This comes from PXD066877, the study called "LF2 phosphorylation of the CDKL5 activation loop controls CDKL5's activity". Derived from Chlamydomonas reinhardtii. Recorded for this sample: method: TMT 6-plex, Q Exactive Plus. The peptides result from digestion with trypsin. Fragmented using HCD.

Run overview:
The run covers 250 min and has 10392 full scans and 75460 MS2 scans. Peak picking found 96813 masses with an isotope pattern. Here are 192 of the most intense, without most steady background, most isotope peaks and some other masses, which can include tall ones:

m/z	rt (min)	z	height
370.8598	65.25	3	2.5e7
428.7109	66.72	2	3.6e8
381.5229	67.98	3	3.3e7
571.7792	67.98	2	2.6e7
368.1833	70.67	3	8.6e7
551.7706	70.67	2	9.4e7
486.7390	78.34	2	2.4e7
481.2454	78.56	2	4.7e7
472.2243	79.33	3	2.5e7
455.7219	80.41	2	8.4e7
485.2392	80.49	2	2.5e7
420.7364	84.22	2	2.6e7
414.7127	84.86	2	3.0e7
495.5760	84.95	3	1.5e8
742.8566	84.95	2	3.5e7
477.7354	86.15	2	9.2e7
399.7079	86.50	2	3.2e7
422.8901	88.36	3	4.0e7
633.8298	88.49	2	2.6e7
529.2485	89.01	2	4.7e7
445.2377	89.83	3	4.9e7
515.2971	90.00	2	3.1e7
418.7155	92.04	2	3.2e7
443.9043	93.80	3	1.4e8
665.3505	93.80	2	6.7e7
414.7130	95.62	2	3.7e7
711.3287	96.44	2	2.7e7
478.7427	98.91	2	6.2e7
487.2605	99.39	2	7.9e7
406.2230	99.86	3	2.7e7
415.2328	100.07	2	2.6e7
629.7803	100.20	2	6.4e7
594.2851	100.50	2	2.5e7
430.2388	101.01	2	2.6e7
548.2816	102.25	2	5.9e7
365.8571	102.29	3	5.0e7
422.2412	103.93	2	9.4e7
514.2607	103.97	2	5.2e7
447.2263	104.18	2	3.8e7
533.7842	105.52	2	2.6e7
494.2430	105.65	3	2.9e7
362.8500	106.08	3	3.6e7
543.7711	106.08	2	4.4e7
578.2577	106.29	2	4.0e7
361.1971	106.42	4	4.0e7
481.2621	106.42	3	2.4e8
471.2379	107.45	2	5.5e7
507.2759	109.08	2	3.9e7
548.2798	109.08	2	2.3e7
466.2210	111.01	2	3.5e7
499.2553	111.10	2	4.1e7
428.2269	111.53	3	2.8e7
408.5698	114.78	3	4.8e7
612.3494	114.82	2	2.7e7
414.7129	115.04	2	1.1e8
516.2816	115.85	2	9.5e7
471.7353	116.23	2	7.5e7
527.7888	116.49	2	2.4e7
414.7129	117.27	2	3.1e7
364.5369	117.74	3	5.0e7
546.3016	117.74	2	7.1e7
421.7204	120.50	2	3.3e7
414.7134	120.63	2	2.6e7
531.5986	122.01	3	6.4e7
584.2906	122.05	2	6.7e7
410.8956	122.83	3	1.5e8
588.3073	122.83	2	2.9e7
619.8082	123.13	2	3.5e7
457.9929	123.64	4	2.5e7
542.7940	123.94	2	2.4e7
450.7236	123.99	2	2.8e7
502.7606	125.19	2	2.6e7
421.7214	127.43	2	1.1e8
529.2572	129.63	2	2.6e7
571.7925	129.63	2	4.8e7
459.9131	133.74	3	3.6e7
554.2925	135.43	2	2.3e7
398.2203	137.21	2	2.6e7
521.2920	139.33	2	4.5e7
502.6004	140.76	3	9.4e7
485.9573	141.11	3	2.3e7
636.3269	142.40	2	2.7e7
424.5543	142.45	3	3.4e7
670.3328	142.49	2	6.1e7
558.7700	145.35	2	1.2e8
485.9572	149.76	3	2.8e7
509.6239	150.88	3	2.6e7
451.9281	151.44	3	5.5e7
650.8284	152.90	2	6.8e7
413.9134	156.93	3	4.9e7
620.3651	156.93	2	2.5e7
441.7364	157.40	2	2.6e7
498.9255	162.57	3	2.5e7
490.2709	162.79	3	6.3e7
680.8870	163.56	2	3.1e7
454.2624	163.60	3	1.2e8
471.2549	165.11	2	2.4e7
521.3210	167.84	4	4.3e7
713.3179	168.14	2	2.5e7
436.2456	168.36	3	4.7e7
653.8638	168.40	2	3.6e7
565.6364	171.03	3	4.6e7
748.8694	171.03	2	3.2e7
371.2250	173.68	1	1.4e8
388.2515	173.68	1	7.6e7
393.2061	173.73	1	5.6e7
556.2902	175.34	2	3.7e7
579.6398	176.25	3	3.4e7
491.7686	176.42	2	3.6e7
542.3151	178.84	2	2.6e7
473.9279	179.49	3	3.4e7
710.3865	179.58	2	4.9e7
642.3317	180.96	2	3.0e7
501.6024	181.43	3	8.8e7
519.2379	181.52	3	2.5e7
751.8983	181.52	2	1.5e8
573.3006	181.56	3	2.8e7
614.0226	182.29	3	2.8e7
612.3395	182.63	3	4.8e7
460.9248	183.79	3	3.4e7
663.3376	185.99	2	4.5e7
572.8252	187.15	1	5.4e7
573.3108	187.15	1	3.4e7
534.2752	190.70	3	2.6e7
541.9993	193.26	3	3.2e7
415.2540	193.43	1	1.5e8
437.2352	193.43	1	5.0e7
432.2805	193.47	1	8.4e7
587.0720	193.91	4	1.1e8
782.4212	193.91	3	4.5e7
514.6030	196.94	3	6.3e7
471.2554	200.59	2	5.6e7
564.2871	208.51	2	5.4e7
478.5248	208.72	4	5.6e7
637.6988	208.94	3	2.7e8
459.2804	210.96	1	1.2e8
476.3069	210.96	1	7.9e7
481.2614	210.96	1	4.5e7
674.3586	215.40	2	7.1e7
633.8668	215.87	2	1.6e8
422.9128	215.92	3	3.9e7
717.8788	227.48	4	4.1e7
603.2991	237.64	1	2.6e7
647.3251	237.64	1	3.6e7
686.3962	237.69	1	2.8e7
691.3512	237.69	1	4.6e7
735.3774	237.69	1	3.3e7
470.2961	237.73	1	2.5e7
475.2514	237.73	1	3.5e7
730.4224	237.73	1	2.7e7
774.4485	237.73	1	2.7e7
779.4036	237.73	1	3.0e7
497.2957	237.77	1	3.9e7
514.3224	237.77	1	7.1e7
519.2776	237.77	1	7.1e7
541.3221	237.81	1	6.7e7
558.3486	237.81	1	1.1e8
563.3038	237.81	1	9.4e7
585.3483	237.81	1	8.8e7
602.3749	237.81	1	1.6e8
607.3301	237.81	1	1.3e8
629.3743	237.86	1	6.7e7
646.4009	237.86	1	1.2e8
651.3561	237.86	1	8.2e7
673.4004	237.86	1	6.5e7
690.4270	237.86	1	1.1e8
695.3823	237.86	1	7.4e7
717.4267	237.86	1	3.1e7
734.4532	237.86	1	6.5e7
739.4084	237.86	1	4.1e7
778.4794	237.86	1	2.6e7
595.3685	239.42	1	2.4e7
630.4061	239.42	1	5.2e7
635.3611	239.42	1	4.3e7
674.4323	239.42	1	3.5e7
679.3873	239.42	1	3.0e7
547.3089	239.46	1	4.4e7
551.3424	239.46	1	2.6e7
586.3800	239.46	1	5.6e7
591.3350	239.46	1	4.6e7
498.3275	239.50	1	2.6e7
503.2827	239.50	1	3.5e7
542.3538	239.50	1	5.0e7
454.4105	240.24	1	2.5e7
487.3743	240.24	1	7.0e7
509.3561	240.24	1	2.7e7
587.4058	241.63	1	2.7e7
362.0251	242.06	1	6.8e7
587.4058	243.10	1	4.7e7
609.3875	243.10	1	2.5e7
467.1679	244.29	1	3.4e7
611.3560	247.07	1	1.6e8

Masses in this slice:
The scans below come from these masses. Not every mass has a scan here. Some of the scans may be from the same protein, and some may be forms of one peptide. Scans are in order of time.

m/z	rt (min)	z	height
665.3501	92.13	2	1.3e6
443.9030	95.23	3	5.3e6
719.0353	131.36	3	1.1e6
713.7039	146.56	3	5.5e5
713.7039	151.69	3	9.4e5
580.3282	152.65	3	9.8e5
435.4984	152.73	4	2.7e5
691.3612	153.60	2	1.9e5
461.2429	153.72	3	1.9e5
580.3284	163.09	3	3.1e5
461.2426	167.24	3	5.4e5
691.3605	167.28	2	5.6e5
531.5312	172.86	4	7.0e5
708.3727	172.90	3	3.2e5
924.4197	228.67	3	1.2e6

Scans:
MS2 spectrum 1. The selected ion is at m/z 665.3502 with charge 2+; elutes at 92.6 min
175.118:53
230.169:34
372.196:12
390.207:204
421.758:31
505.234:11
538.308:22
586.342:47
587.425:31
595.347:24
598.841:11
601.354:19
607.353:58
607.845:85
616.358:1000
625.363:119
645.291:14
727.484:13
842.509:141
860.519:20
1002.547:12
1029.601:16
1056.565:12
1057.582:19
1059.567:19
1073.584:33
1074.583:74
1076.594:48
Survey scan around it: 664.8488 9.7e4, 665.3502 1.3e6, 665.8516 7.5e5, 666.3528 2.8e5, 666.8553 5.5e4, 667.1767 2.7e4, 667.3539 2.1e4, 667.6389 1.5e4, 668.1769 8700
Top candidate: (+229.16)-K(+229.16)AS(+79.97)DSGAR
Estimated confidence: very strong, 99%
Peak annotations:
175.118,y1
230.169,intact tag
372.196,y4-H2O
390.207,y4
421.758,b4-H3PO4++
505.234,y5
587.425,b1
616.358,p-H3PO4++
645.291,y7-H3PO4
727.484,b3-H3PO4
842.509,b4-H3PO4

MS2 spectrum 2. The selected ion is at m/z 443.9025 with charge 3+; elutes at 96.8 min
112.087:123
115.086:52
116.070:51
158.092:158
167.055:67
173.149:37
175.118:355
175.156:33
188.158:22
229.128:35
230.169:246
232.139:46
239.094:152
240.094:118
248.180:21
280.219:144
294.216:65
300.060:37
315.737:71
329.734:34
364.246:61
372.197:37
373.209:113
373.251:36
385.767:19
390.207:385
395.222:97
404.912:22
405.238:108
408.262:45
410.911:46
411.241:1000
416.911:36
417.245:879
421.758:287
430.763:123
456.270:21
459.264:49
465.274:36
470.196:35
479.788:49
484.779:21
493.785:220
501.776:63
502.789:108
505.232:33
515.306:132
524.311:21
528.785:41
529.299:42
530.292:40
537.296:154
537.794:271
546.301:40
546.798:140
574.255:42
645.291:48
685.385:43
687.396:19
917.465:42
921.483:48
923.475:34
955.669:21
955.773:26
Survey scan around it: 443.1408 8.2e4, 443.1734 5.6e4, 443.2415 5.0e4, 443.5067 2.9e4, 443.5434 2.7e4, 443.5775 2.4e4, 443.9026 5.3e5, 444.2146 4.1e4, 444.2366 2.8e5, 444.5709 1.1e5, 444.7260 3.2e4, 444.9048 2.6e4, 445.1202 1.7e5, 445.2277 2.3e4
The same neutral mass as scan 1, in a different charge state, but 4 min later. The peaks in common include that scan's y1, y4 and y5.
Top candidate: (+229.16)-K(+229.16)AS(+79.97)DSGAR
Estimated confidence: very strong, 99%
Peak annotations:
112.087,imm(R-NH3)
158.092,y1-NH3
175.118,y1
229.128,y2-NH3
230.169,intact tag
294.216,b1++
329.734,b2++
364.246,b3-H3PO4++
372.197,y4-H2O
390.207,y4
411.241,p-H3PO4+++
421.758,b4-H3PO4++
465.274,b5-H3PO4++
493.785,b6-H3PO4++
505.232,y5
529.299,b7-H3PO4++
574.255,y6-H3PO4
645.291,y7-H3PO4

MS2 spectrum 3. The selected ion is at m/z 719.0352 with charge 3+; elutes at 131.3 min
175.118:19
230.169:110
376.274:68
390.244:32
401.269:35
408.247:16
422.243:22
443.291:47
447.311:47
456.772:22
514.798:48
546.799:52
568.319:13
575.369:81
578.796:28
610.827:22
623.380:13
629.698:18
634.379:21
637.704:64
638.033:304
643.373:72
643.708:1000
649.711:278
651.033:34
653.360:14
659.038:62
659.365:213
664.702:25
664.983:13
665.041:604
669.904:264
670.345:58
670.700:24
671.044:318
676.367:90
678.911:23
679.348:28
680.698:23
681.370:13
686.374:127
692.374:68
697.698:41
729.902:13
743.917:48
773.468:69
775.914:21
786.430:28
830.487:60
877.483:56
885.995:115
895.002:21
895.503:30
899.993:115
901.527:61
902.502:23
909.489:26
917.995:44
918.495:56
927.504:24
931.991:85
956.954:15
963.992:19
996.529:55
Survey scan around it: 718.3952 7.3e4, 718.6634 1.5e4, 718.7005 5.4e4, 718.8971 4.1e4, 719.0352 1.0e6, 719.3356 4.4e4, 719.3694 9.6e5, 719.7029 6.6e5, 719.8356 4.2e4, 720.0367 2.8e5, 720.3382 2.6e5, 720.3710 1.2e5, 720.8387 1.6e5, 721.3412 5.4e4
Top candidate: (+229.16)-GRPM(+15.99)RPM(+15.99)S(+79.97)AGPTGAAK(+229.16)
Estimated confidence: strong, 90%
Peak annotations:
230.169,intact tag
376.274,y1
422.243,b5++
443.291,b2
447.311,y2
575.369,y4
578.796,b8-H3PO4++
623.380,b4-CH4SO
670.345,b4-NH3
686.374,p-H3PO4+++
697.698,p-CH4SO+++
773.468,y6
830.487,y7
901.527,y8

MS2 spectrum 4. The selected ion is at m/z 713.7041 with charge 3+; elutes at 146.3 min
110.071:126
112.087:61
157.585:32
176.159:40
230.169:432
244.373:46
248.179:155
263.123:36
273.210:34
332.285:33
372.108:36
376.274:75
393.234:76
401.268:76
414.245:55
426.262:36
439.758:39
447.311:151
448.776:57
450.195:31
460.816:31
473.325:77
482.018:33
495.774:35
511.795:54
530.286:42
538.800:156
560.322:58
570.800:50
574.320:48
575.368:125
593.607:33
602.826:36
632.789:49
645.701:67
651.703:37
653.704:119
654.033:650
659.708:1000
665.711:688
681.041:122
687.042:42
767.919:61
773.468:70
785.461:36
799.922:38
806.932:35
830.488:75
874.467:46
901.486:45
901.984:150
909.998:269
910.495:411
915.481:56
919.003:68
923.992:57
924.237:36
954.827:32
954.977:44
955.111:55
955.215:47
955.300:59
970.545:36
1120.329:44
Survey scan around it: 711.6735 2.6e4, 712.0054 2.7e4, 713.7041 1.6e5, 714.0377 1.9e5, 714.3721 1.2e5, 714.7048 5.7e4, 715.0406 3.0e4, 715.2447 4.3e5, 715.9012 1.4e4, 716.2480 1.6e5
Compared with scan 3, the neutral mass is about 15.99 Da lighter. The peaks in common include that scan's y1, y2, y4, y6 and y7. Moved by the same mass, divided by the ion's charge: that scan's b5++ to 414.245.
Top candidate: (+229.16)-GRPMRPM(+15.99)S(+79.97)AGPTGAAK(+229.16)
Estimated confidence: strong, 85%
Peak annotations:
112.087,imm(R-NH3)
230.169,intact tag
376.274,y1
414.245,b5++
426.262,b2-NH3
447.311,y2
570.800,b8-H3PO4++
575.368,y4
681.041,p-H3PO4+++
773.468,y6
799.922,y14-H3PO4++
830.488,y7
970.545,y9-H3PO4

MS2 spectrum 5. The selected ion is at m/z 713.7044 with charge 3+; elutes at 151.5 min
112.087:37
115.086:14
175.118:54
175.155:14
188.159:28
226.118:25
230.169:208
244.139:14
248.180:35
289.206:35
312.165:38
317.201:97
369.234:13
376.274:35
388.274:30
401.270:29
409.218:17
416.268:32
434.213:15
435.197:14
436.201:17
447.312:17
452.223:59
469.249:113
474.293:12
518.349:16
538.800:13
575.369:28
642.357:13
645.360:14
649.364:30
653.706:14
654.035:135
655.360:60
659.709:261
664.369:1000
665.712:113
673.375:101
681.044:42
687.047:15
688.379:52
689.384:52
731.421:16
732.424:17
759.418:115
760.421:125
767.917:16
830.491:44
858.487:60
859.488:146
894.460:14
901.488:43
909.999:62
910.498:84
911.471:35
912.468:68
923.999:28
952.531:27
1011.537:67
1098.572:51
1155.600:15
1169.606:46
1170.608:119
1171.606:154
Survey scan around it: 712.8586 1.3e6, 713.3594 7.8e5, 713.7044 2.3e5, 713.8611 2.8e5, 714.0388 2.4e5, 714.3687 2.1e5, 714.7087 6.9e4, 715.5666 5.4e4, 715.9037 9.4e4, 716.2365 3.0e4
Top candidate: (+229.16)-GRPM(+15.99)RPMS(+79.97)AGPTGAAK(+229.16)
Estimated confidence: weak, 45%
Other contenders: (+229.16)-GRPMRPM(+15.99)S(+79.97)AGPTGAAK(+229.16) - weak, 40%
Localization is not certain.
Peak annotations (first sequence):
112.087,imm(R-NH3)
230.169,intact tag
376.274,y1
447.312,y2
518.349,y3
575.369,y4
681.044,p-H3PO4+++
830.491,y7

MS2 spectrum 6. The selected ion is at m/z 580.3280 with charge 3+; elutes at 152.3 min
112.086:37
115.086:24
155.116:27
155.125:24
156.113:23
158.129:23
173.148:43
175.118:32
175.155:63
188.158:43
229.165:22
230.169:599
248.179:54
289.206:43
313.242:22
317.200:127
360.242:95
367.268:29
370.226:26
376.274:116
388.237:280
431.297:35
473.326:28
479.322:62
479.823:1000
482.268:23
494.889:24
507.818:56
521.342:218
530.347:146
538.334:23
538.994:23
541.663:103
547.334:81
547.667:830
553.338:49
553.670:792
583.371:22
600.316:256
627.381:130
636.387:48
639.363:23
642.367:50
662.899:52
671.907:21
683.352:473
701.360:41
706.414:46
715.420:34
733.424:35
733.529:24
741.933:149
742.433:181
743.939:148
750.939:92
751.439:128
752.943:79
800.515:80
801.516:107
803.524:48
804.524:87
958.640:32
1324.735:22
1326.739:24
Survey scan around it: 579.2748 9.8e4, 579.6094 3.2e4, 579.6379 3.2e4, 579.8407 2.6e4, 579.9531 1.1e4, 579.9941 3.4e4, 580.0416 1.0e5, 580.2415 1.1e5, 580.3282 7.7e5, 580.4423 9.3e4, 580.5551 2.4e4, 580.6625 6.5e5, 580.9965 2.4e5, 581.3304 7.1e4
Top candidate: (+229.16)-SAPDT(+79.97)PQK(+229.16)K(+229.16)
Estimated confidence: very strong, 99%
Peak annotations:
230.169,intact tag
289.206,a1
317.200,b1
360.242,a2
367.268,y2++
370.226,b2-H2O
376.274,y1
388.237,b2
431.297,y3++
479.823,y4++
521.342,y5-H3PO4++
547.667,p-H3PO4+++
583.371,PQK(+229.16) internal
600.316,b4
627.381,y7-H3PO4++
662.899,y8-H3PO4++
683.352,b5-H3PO4
733.529,y2
958.640,y4

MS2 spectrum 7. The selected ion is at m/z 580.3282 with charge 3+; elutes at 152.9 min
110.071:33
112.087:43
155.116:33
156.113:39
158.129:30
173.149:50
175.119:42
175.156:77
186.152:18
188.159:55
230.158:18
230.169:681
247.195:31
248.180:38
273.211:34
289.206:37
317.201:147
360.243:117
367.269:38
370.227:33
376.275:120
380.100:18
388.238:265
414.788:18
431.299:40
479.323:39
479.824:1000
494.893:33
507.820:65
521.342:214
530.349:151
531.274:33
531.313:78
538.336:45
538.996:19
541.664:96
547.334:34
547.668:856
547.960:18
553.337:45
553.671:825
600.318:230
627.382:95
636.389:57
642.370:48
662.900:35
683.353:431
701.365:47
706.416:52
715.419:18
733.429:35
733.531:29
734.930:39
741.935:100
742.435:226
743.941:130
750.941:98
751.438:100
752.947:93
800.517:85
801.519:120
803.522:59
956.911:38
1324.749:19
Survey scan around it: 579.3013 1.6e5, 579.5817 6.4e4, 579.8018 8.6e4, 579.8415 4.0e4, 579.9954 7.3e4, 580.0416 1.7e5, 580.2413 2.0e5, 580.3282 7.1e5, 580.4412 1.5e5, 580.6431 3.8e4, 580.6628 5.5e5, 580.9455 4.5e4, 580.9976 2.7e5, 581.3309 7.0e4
Same precursor as scan 6. The peaks in common include that scan's b1, b2, b4, y1, y2, y2++, y3++ and y4++.
Top candidate: (+229.16)-SAPDT(+79.97)PQK(+229.16)K(+229.16)
Estimated confidence: very strong, 99%
Peak annotations:
230.169,intact tag
289.206,a1
317.201,b1
360.243,a2
367.269,y2++
370.227,b2-H2O
376.275,y1
388.238,b2
431.299,y3++
479.824,y4++
521.342,y5-H3PO4++
547.668,p-H3PO4+++
600.318,b4
627.382,y7-H3PO4++
662.900,y8-H3PO4++
683.353,b5-H3PO4
733.531,y2

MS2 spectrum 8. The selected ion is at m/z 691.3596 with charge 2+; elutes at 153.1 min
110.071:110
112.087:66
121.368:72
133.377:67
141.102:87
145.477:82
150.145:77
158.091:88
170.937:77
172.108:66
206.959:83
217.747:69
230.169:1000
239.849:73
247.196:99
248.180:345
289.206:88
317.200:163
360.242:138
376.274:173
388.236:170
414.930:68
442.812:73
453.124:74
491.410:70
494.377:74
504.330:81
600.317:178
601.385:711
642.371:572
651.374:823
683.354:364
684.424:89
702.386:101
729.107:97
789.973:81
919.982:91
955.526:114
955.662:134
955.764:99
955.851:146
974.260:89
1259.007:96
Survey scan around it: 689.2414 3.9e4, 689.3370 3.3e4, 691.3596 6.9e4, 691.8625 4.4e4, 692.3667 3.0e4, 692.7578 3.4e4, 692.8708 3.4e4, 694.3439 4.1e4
Against scan 6, this peptide measures about 357.26 Da lighter. Recurring here: scan 6's b1, b2, b4 and y1. Shifted by that mass: scan 6's y4 to 601.385 (y3 here).
Top candidate: (+229.16)-SAPDT(+79.97)PQK(+229.16)
Estimated confidence: very strong, 99%
Peak annotations:
230.169,intact tag
289.206,a1
317.200,b1
360.242,a2
376.274,y1
388.236,b2
504.330,y2
600.317,b4
601.385,y3
642.371,p-H3PO4++
683.354,b5-H3PO4
684.424,y4-H3PO4

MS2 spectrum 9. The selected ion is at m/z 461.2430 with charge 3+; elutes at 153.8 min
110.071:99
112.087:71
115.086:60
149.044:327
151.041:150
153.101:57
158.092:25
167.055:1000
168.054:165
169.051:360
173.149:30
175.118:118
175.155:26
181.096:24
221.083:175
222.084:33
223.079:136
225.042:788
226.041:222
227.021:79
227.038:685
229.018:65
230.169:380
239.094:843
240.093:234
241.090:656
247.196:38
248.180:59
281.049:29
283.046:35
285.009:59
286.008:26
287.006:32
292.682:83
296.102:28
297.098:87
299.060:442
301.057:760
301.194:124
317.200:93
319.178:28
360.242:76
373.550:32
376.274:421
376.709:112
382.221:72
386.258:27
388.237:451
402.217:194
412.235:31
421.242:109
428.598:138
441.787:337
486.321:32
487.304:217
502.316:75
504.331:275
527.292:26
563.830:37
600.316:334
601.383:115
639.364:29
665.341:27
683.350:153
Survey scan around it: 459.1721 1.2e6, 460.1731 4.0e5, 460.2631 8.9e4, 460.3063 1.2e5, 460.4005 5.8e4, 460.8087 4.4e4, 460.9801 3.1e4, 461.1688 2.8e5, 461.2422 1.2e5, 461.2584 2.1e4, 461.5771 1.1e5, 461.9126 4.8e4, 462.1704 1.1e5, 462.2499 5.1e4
The same neutral mass as scan 8, at another charge. Recurring here: that scan's b1, b2, b4, y1, y2 and y3.
Top candidate: (+229.16)-SAPDT(+79.97)PQK(+229.16)
Estimated confidence: very strong, 99%
Peak annotations:
230.169,intact tag
292.682,y3-NH3++
301.194,y3++
317.200,b1
360.242,a2
376.274,y1
388.237,b2
486.321,y2-H2O
487.304,y2-NH3
504.331,y2
600.316,b4
601.383,y3
683.350,b5-H3PO4

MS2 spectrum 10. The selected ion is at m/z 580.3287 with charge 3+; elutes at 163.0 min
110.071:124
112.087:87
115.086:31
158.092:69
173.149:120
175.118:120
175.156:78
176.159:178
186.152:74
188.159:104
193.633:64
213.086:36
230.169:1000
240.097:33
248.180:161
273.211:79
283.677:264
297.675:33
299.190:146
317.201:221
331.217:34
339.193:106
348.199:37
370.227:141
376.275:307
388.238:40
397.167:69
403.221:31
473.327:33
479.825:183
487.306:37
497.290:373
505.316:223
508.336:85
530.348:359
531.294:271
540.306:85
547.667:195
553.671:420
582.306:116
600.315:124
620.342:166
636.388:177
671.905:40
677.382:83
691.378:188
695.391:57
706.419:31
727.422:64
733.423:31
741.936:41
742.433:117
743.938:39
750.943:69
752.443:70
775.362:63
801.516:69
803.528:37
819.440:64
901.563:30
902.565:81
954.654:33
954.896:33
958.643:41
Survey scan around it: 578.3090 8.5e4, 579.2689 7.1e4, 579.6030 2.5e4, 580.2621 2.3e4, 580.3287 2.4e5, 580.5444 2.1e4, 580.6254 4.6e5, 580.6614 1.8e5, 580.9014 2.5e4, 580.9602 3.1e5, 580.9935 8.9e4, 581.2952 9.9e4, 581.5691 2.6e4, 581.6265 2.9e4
Same precursor as scan 6, but 11 min later. A modification may sit on another residue here, which would move the fragments between the two sites. The peaks in common include that scan's y1, y4 and y4++.
Top candidate: (+229.16)-S(+79.97)APDTPQK(+229.16)K(+229.16)
Estimated confidence: strong, 95%
Other contenders: (+229.16)-SAPDT(+79.97)PQK(+229.16)K(+229.16) - very weak, 5%
Localization is not certain.
Peak annotations (first sequence):
230.169,intact tag
370.227,b2-H3PO4
376.275,y1
397.167,b1
479.825,y4++
530.348,y5++
547.667,p-H3PO4+++
582.306,b4-H3PO4
636.388,y7++
671.905,y8++
958.643,y4

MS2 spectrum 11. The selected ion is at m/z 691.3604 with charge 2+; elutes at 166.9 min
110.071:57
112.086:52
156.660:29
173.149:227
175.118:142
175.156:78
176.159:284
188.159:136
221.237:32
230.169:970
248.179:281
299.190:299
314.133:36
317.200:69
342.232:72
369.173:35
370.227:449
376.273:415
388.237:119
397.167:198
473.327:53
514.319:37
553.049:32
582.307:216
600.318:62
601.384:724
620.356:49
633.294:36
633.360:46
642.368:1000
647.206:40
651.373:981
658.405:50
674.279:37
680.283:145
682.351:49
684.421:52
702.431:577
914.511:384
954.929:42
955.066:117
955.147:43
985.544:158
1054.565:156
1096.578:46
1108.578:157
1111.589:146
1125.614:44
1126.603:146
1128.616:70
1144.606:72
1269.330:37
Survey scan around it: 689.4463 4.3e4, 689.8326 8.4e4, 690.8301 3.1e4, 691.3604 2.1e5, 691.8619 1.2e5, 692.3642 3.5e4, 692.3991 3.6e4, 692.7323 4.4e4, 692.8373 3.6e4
Relative to scan 10, the neutral mass is about 357.26 Da lighter. Shared peaks include scan 10's b1 and y1. Moved by the same mass: scan 10's y4 to 601.384 (y3 here).
Top candidate: (+229.16)-S(+79.97)APDTPQK(+229.16)
Estimated confidence: very strong, 99%
Peak annotations:
230.169,intact tag
314.133,PDT internal
369.173,a1
370.227,b2-H3PO4
376.273,y1
397.167,b1
582.307,b4-H3PO4
601.384,y3
642.368,p-H3PO4++
680.283,b4
682.351,p-H2O++
684.421,y4-H2O
702.431,y4
914.511,y6
985.544,y7

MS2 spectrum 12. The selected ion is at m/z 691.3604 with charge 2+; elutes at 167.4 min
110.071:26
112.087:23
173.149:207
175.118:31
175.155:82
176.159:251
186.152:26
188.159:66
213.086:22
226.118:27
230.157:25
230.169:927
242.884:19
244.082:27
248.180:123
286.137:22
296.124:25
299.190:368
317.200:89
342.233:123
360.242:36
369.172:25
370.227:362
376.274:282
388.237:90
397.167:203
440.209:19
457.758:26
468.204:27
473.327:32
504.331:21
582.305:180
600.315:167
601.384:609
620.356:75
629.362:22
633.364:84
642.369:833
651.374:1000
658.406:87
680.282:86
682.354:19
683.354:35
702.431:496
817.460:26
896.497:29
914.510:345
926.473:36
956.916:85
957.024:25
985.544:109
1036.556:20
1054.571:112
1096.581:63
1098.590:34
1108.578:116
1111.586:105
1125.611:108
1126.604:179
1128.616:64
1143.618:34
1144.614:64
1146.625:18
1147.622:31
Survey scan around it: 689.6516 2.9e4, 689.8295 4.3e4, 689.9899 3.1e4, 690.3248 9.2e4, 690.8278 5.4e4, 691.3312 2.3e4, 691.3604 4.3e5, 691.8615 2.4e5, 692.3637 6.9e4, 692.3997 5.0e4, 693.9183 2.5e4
Same precursor as scan 11. Shared peaks include that scan's b1, b4, y1, y3, y4, y6 and y7.
Top candidate: (+229.16)-S(+79.97)APDTPQK(+229.16)
Estimated confidence: very strong, 99%
Peak annotations:
213.086,PD internal
226.118,PQ internal
230.169,intact tag
369.172,a1
370.227,b2-H3PO4
376.274,y1
397.167,b1
440.209,a2
457.758,y6++
468.204,b2
504.331,y2
582.305,b4-H3PO4
601.384,y3
642.369,p-H3PO4++
680.282,b4
682.354,p-H2O++
683.354,b5-H3PO4
702.431,y4
817.460,y5
896.497,y6-H2O
914.510,y6
985.544,y7

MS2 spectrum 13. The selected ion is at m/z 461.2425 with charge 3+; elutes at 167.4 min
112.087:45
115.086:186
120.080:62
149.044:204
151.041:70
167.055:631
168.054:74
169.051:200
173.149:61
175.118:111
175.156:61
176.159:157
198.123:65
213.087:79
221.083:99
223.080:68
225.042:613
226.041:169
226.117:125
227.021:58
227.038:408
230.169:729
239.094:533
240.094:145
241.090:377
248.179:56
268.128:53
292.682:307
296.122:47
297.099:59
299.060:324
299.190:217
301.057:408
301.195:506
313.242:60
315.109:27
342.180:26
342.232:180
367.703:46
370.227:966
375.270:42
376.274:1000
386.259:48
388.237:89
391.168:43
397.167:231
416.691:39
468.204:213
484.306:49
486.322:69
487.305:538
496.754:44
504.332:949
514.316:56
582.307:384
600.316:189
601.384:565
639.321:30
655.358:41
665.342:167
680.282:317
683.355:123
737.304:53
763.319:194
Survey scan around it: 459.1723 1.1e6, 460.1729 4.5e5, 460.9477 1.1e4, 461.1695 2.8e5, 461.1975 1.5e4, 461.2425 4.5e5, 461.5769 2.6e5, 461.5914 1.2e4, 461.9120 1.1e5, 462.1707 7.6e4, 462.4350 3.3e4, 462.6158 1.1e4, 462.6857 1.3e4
Same neutral mass as scan 11, in a different charge state. Recurring here: that scan's b1, b4, y1 and y3.
Top candidate: (+229.16)-S(+79.97)APDTPQK(+229.16)
Estimated confidence: very strong, 99%
Peak annotations:
198.123,PQ-CO internal
213.087,PD internal
226.117,PQ internal
230.169,intact tag
292.682,y3-NH3++
301.195,y3++
370.227,b2-H3PO4
376.274,y1
397.167,b1
468.204,b2
486.322,y2-H2O
487.305,y2-NH3
504.332,y2
582.307,b4-H3PO4
601.384,y3
680.282,b4
683.355,b5-H3PO4
763.319,b5-H2O

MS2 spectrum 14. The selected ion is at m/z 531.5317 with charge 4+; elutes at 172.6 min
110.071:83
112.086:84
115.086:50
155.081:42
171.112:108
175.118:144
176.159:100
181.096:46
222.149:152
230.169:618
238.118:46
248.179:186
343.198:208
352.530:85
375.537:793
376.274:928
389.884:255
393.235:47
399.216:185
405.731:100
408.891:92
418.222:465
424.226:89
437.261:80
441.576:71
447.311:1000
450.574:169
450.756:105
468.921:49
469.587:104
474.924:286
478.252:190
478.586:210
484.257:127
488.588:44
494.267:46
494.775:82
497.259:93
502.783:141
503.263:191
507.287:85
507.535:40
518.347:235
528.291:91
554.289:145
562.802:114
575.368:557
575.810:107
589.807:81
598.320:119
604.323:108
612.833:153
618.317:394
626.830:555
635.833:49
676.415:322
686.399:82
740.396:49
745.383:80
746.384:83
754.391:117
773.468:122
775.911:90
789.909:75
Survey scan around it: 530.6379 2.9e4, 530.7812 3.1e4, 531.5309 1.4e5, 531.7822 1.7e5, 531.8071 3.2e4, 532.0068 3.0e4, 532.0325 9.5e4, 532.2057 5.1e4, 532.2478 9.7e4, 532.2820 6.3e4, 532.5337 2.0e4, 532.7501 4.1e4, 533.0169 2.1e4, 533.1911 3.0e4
Compared with scan 4, this peptide measures about 15.99 Da lighter. The peaks in common include that scan's y1, y2, y4 and y6.
Top candidate: (+229.16)-GRPMRPMS(+79.97)AGPTGAAK(+229.16)
Estimated confidence: very strong, 99%
Peak annotations:
112.086,imm(R-NH3)
222.149,b2++
230.169,intact tag
352.530,b7+++
376.274,y1
405.731,b5-NH3++
447.311,y2
518.347,y3
528.291,b7++
562.802,b8-H3PO4++
575.368,y4
598.320,b9-H3PO4++
626.830,b10-H3PO4++
676.415,y5
754.391,b13-H3PO4++
773.468,y6
789.909,b14-H3PO4++

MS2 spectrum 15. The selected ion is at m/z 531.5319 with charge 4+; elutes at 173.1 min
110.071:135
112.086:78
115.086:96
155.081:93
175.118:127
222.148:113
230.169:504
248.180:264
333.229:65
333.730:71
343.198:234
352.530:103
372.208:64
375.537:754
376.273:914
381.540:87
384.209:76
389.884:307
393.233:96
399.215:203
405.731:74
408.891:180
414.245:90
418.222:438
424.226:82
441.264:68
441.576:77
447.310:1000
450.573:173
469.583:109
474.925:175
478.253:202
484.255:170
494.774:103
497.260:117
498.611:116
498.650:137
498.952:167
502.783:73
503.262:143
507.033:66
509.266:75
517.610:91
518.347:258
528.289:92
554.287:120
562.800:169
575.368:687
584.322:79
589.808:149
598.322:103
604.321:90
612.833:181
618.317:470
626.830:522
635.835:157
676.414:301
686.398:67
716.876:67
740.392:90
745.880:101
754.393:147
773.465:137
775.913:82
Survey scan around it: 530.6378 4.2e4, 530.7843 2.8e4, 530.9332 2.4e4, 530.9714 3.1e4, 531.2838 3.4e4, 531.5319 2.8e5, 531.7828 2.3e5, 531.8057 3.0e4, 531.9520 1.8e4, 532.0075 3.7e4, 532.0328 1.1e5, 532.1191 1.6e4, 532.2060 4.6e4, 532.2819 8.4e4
Same precursor as scan 14. The peaks in common include scan 14's b7++, b7+++, y1, y2, y3, y4, y5 and y6.
Top candidate: (+229.16)-GRPMRPMS(+79.97)AGPTGAAK(+229.16)
Estimated confidence: very strong, 99%
Peak annotations:
112.086,imm(R-NH3)
222.148,b2++
230.169,intact tag
352.530,b7+++
376.273,y1
405.731,b5-NH3++
414.245,b5++
447.310,y2
507.033,p-H3PO4++++
518.347,y3
528.289,b7++
562.800,b8-H3PO4++
575.368,y4
598.322,b9-H3PO4++
626.830,b10-H3PO4++
676.414,y5
754.393,b13-H3PO4++
773.465,y6

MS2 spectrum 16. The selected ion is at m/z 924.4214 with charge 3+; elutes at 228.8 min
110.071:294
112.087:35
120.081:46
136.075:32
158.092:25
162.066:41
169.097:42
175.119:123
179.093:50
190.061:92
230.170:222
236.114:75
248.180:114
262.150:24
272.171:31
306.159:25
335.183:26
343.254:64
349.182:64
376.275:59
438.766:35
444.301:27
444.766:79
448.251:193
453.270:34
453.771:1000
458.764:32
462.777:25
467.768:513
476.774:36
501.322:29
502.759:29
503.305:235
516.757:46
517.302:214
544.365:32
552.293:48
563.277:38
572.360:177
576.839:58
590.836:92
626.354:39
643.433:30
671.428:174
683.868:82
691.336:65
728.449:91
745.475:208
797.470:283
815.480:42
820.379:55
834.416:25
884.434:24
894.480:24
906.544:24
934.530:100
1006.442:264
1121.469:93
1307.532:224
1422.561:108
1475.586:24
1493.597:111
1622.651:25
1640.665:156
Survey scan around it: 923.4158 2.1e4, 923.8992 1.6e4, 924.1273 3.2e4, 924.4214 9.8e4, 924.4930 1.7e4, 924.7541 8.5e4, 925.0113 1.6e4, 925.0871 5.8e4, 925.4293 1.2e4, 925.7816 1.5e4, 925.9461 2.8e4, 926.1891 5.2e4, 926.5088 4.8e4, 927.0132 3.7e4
Top candidate: (+229.16)-LTGAVGS(+79.97)HVFADGEDGEEQDVSSR
Estimated confidence: very strong, 99%
Peak annotations:
110.071,imm(H)
112.087,imm(R-NH3)
120.081,imm(F)
158.092,y1-NH3
175.119,y1
230.170,intact tag
262.150,y2
343.254,b1
349.182,y3
444.301,b2
448.251,y4
467.768,b8-H3PO4++
501.322,b3
516.757,b8++
517.302,b9-H3PO4++
544.365,a4
563.277,y5
572.360,b4
590.836,b10-H3PO4++
626.354,b11-H3PO4++
643.433,a5
671.428,b5
683.868,b12-H3PO4++
691.336,y6
728.449,b6
797.470,b7-H3PO4
820.379,y7
834.416,b15-H3PO4++
934.530,b8-H3PO4
1006.442,y9
1121.469,y10
1307.532,y12
1422.561,y13
1475.586,y14-H2O
1493.597,y14
1622.651,y15-H2O
1640.665,y15

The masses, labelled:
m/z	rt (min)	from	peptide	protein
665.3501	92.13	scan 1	(+229.16)-K(+229.16)AS(+79.97)DSGAR	Uncharacterized protein (A0A2K3DDM6)
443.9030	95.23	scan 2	(+229.16)-K(+229.16)AS(+79.97)DSGAR	Uncharacterized protein (A0A2K3DDM6)
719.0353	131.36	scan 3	(+229.16)-GRPM(+15.99)RPM(+15.99)S(+79.97)AGPTGAAK(+229.16)	Uncharacterized protein (A0A2K3DDM6)
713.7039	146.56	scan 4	(+229.16)-GRPMRPM(+15.99)S(+79.97)AGPTGAAK(+229.16)	Uncharacterized protein (A0A2K3DDM6)
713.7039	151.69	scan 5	(+229.16)-GRPM(+15.99)RPMS(+79.97)AGPTGAAK(+229.16) (site uncertain)	Uncharacterized protein (A0A2K3DDM6)
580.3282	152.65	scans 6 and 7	(+229.16)-SAPDT(+79.97)PQK(+229.16)K(+229.16)	Uncharacterized protein (A0A2K3DDM6)
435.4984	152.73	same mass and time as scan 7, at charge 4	(+229.16)-SAPDT(+79.97)PQK(+229.16)K(+229.16)	Uncharacterized protein (A0A2K3DDM6)
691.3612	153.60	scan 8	(+229.16)-SAPDT(+79.97)PQK(+229.16)	Uncharacterized protein (A0A2K3DDM6)
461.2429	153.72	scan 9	(+229.16)-SAPDT(+79.97)PQK(+229.16)	Uncharacterized protein (A0A2K3DDM6)
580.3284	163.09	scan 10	(+229.16)-S(+79.97)APDTPQK(+229.16)K(+229.16) (site uncertain)	Uncharacterized protein (A0A2K3DDM6)
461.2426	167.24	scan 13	(+229.16)-S(+79.97)APDTPQK(+229.16)	Uncharacterized protein (A0A2K3DDM6)
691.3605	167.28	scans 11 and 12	(+229.16)-S(+79.97)APDTPQK(+229.16)	Uncharacterized protein (A0A2K3DDM6)
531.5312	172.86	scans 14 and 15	(+229.16)-GRPMRPMS(+79.97)AGPTGAAK(+229.16)	Uncharacterized protein (A0A2K3DDM6)
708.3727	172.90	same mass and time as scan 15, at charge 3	(+229.16)-GRPMRPMS(+79.97)AGPTGAAK(+229.16)	Uncharacterized protein (A0A2K3DDM6)
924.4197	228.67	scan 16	(+229.16)-LTGAVGS(+79.97)HVFADGEDGEEQDVSSR	Uncharacterized protein (A0A2K3DDM6)

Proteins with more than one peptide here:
- Scans 1, 2, 3, 4, 5, 6, 7, 8, 9, 10, 11, 12, 13, 14, 15 and 16: 5 peptides of Uncharacterized protein (CHLRE_09g389150v5, A0A2K3DDM6). These scans cover residues 416-431, 496-519, 580-587 and 657-665 of its 1287 residues.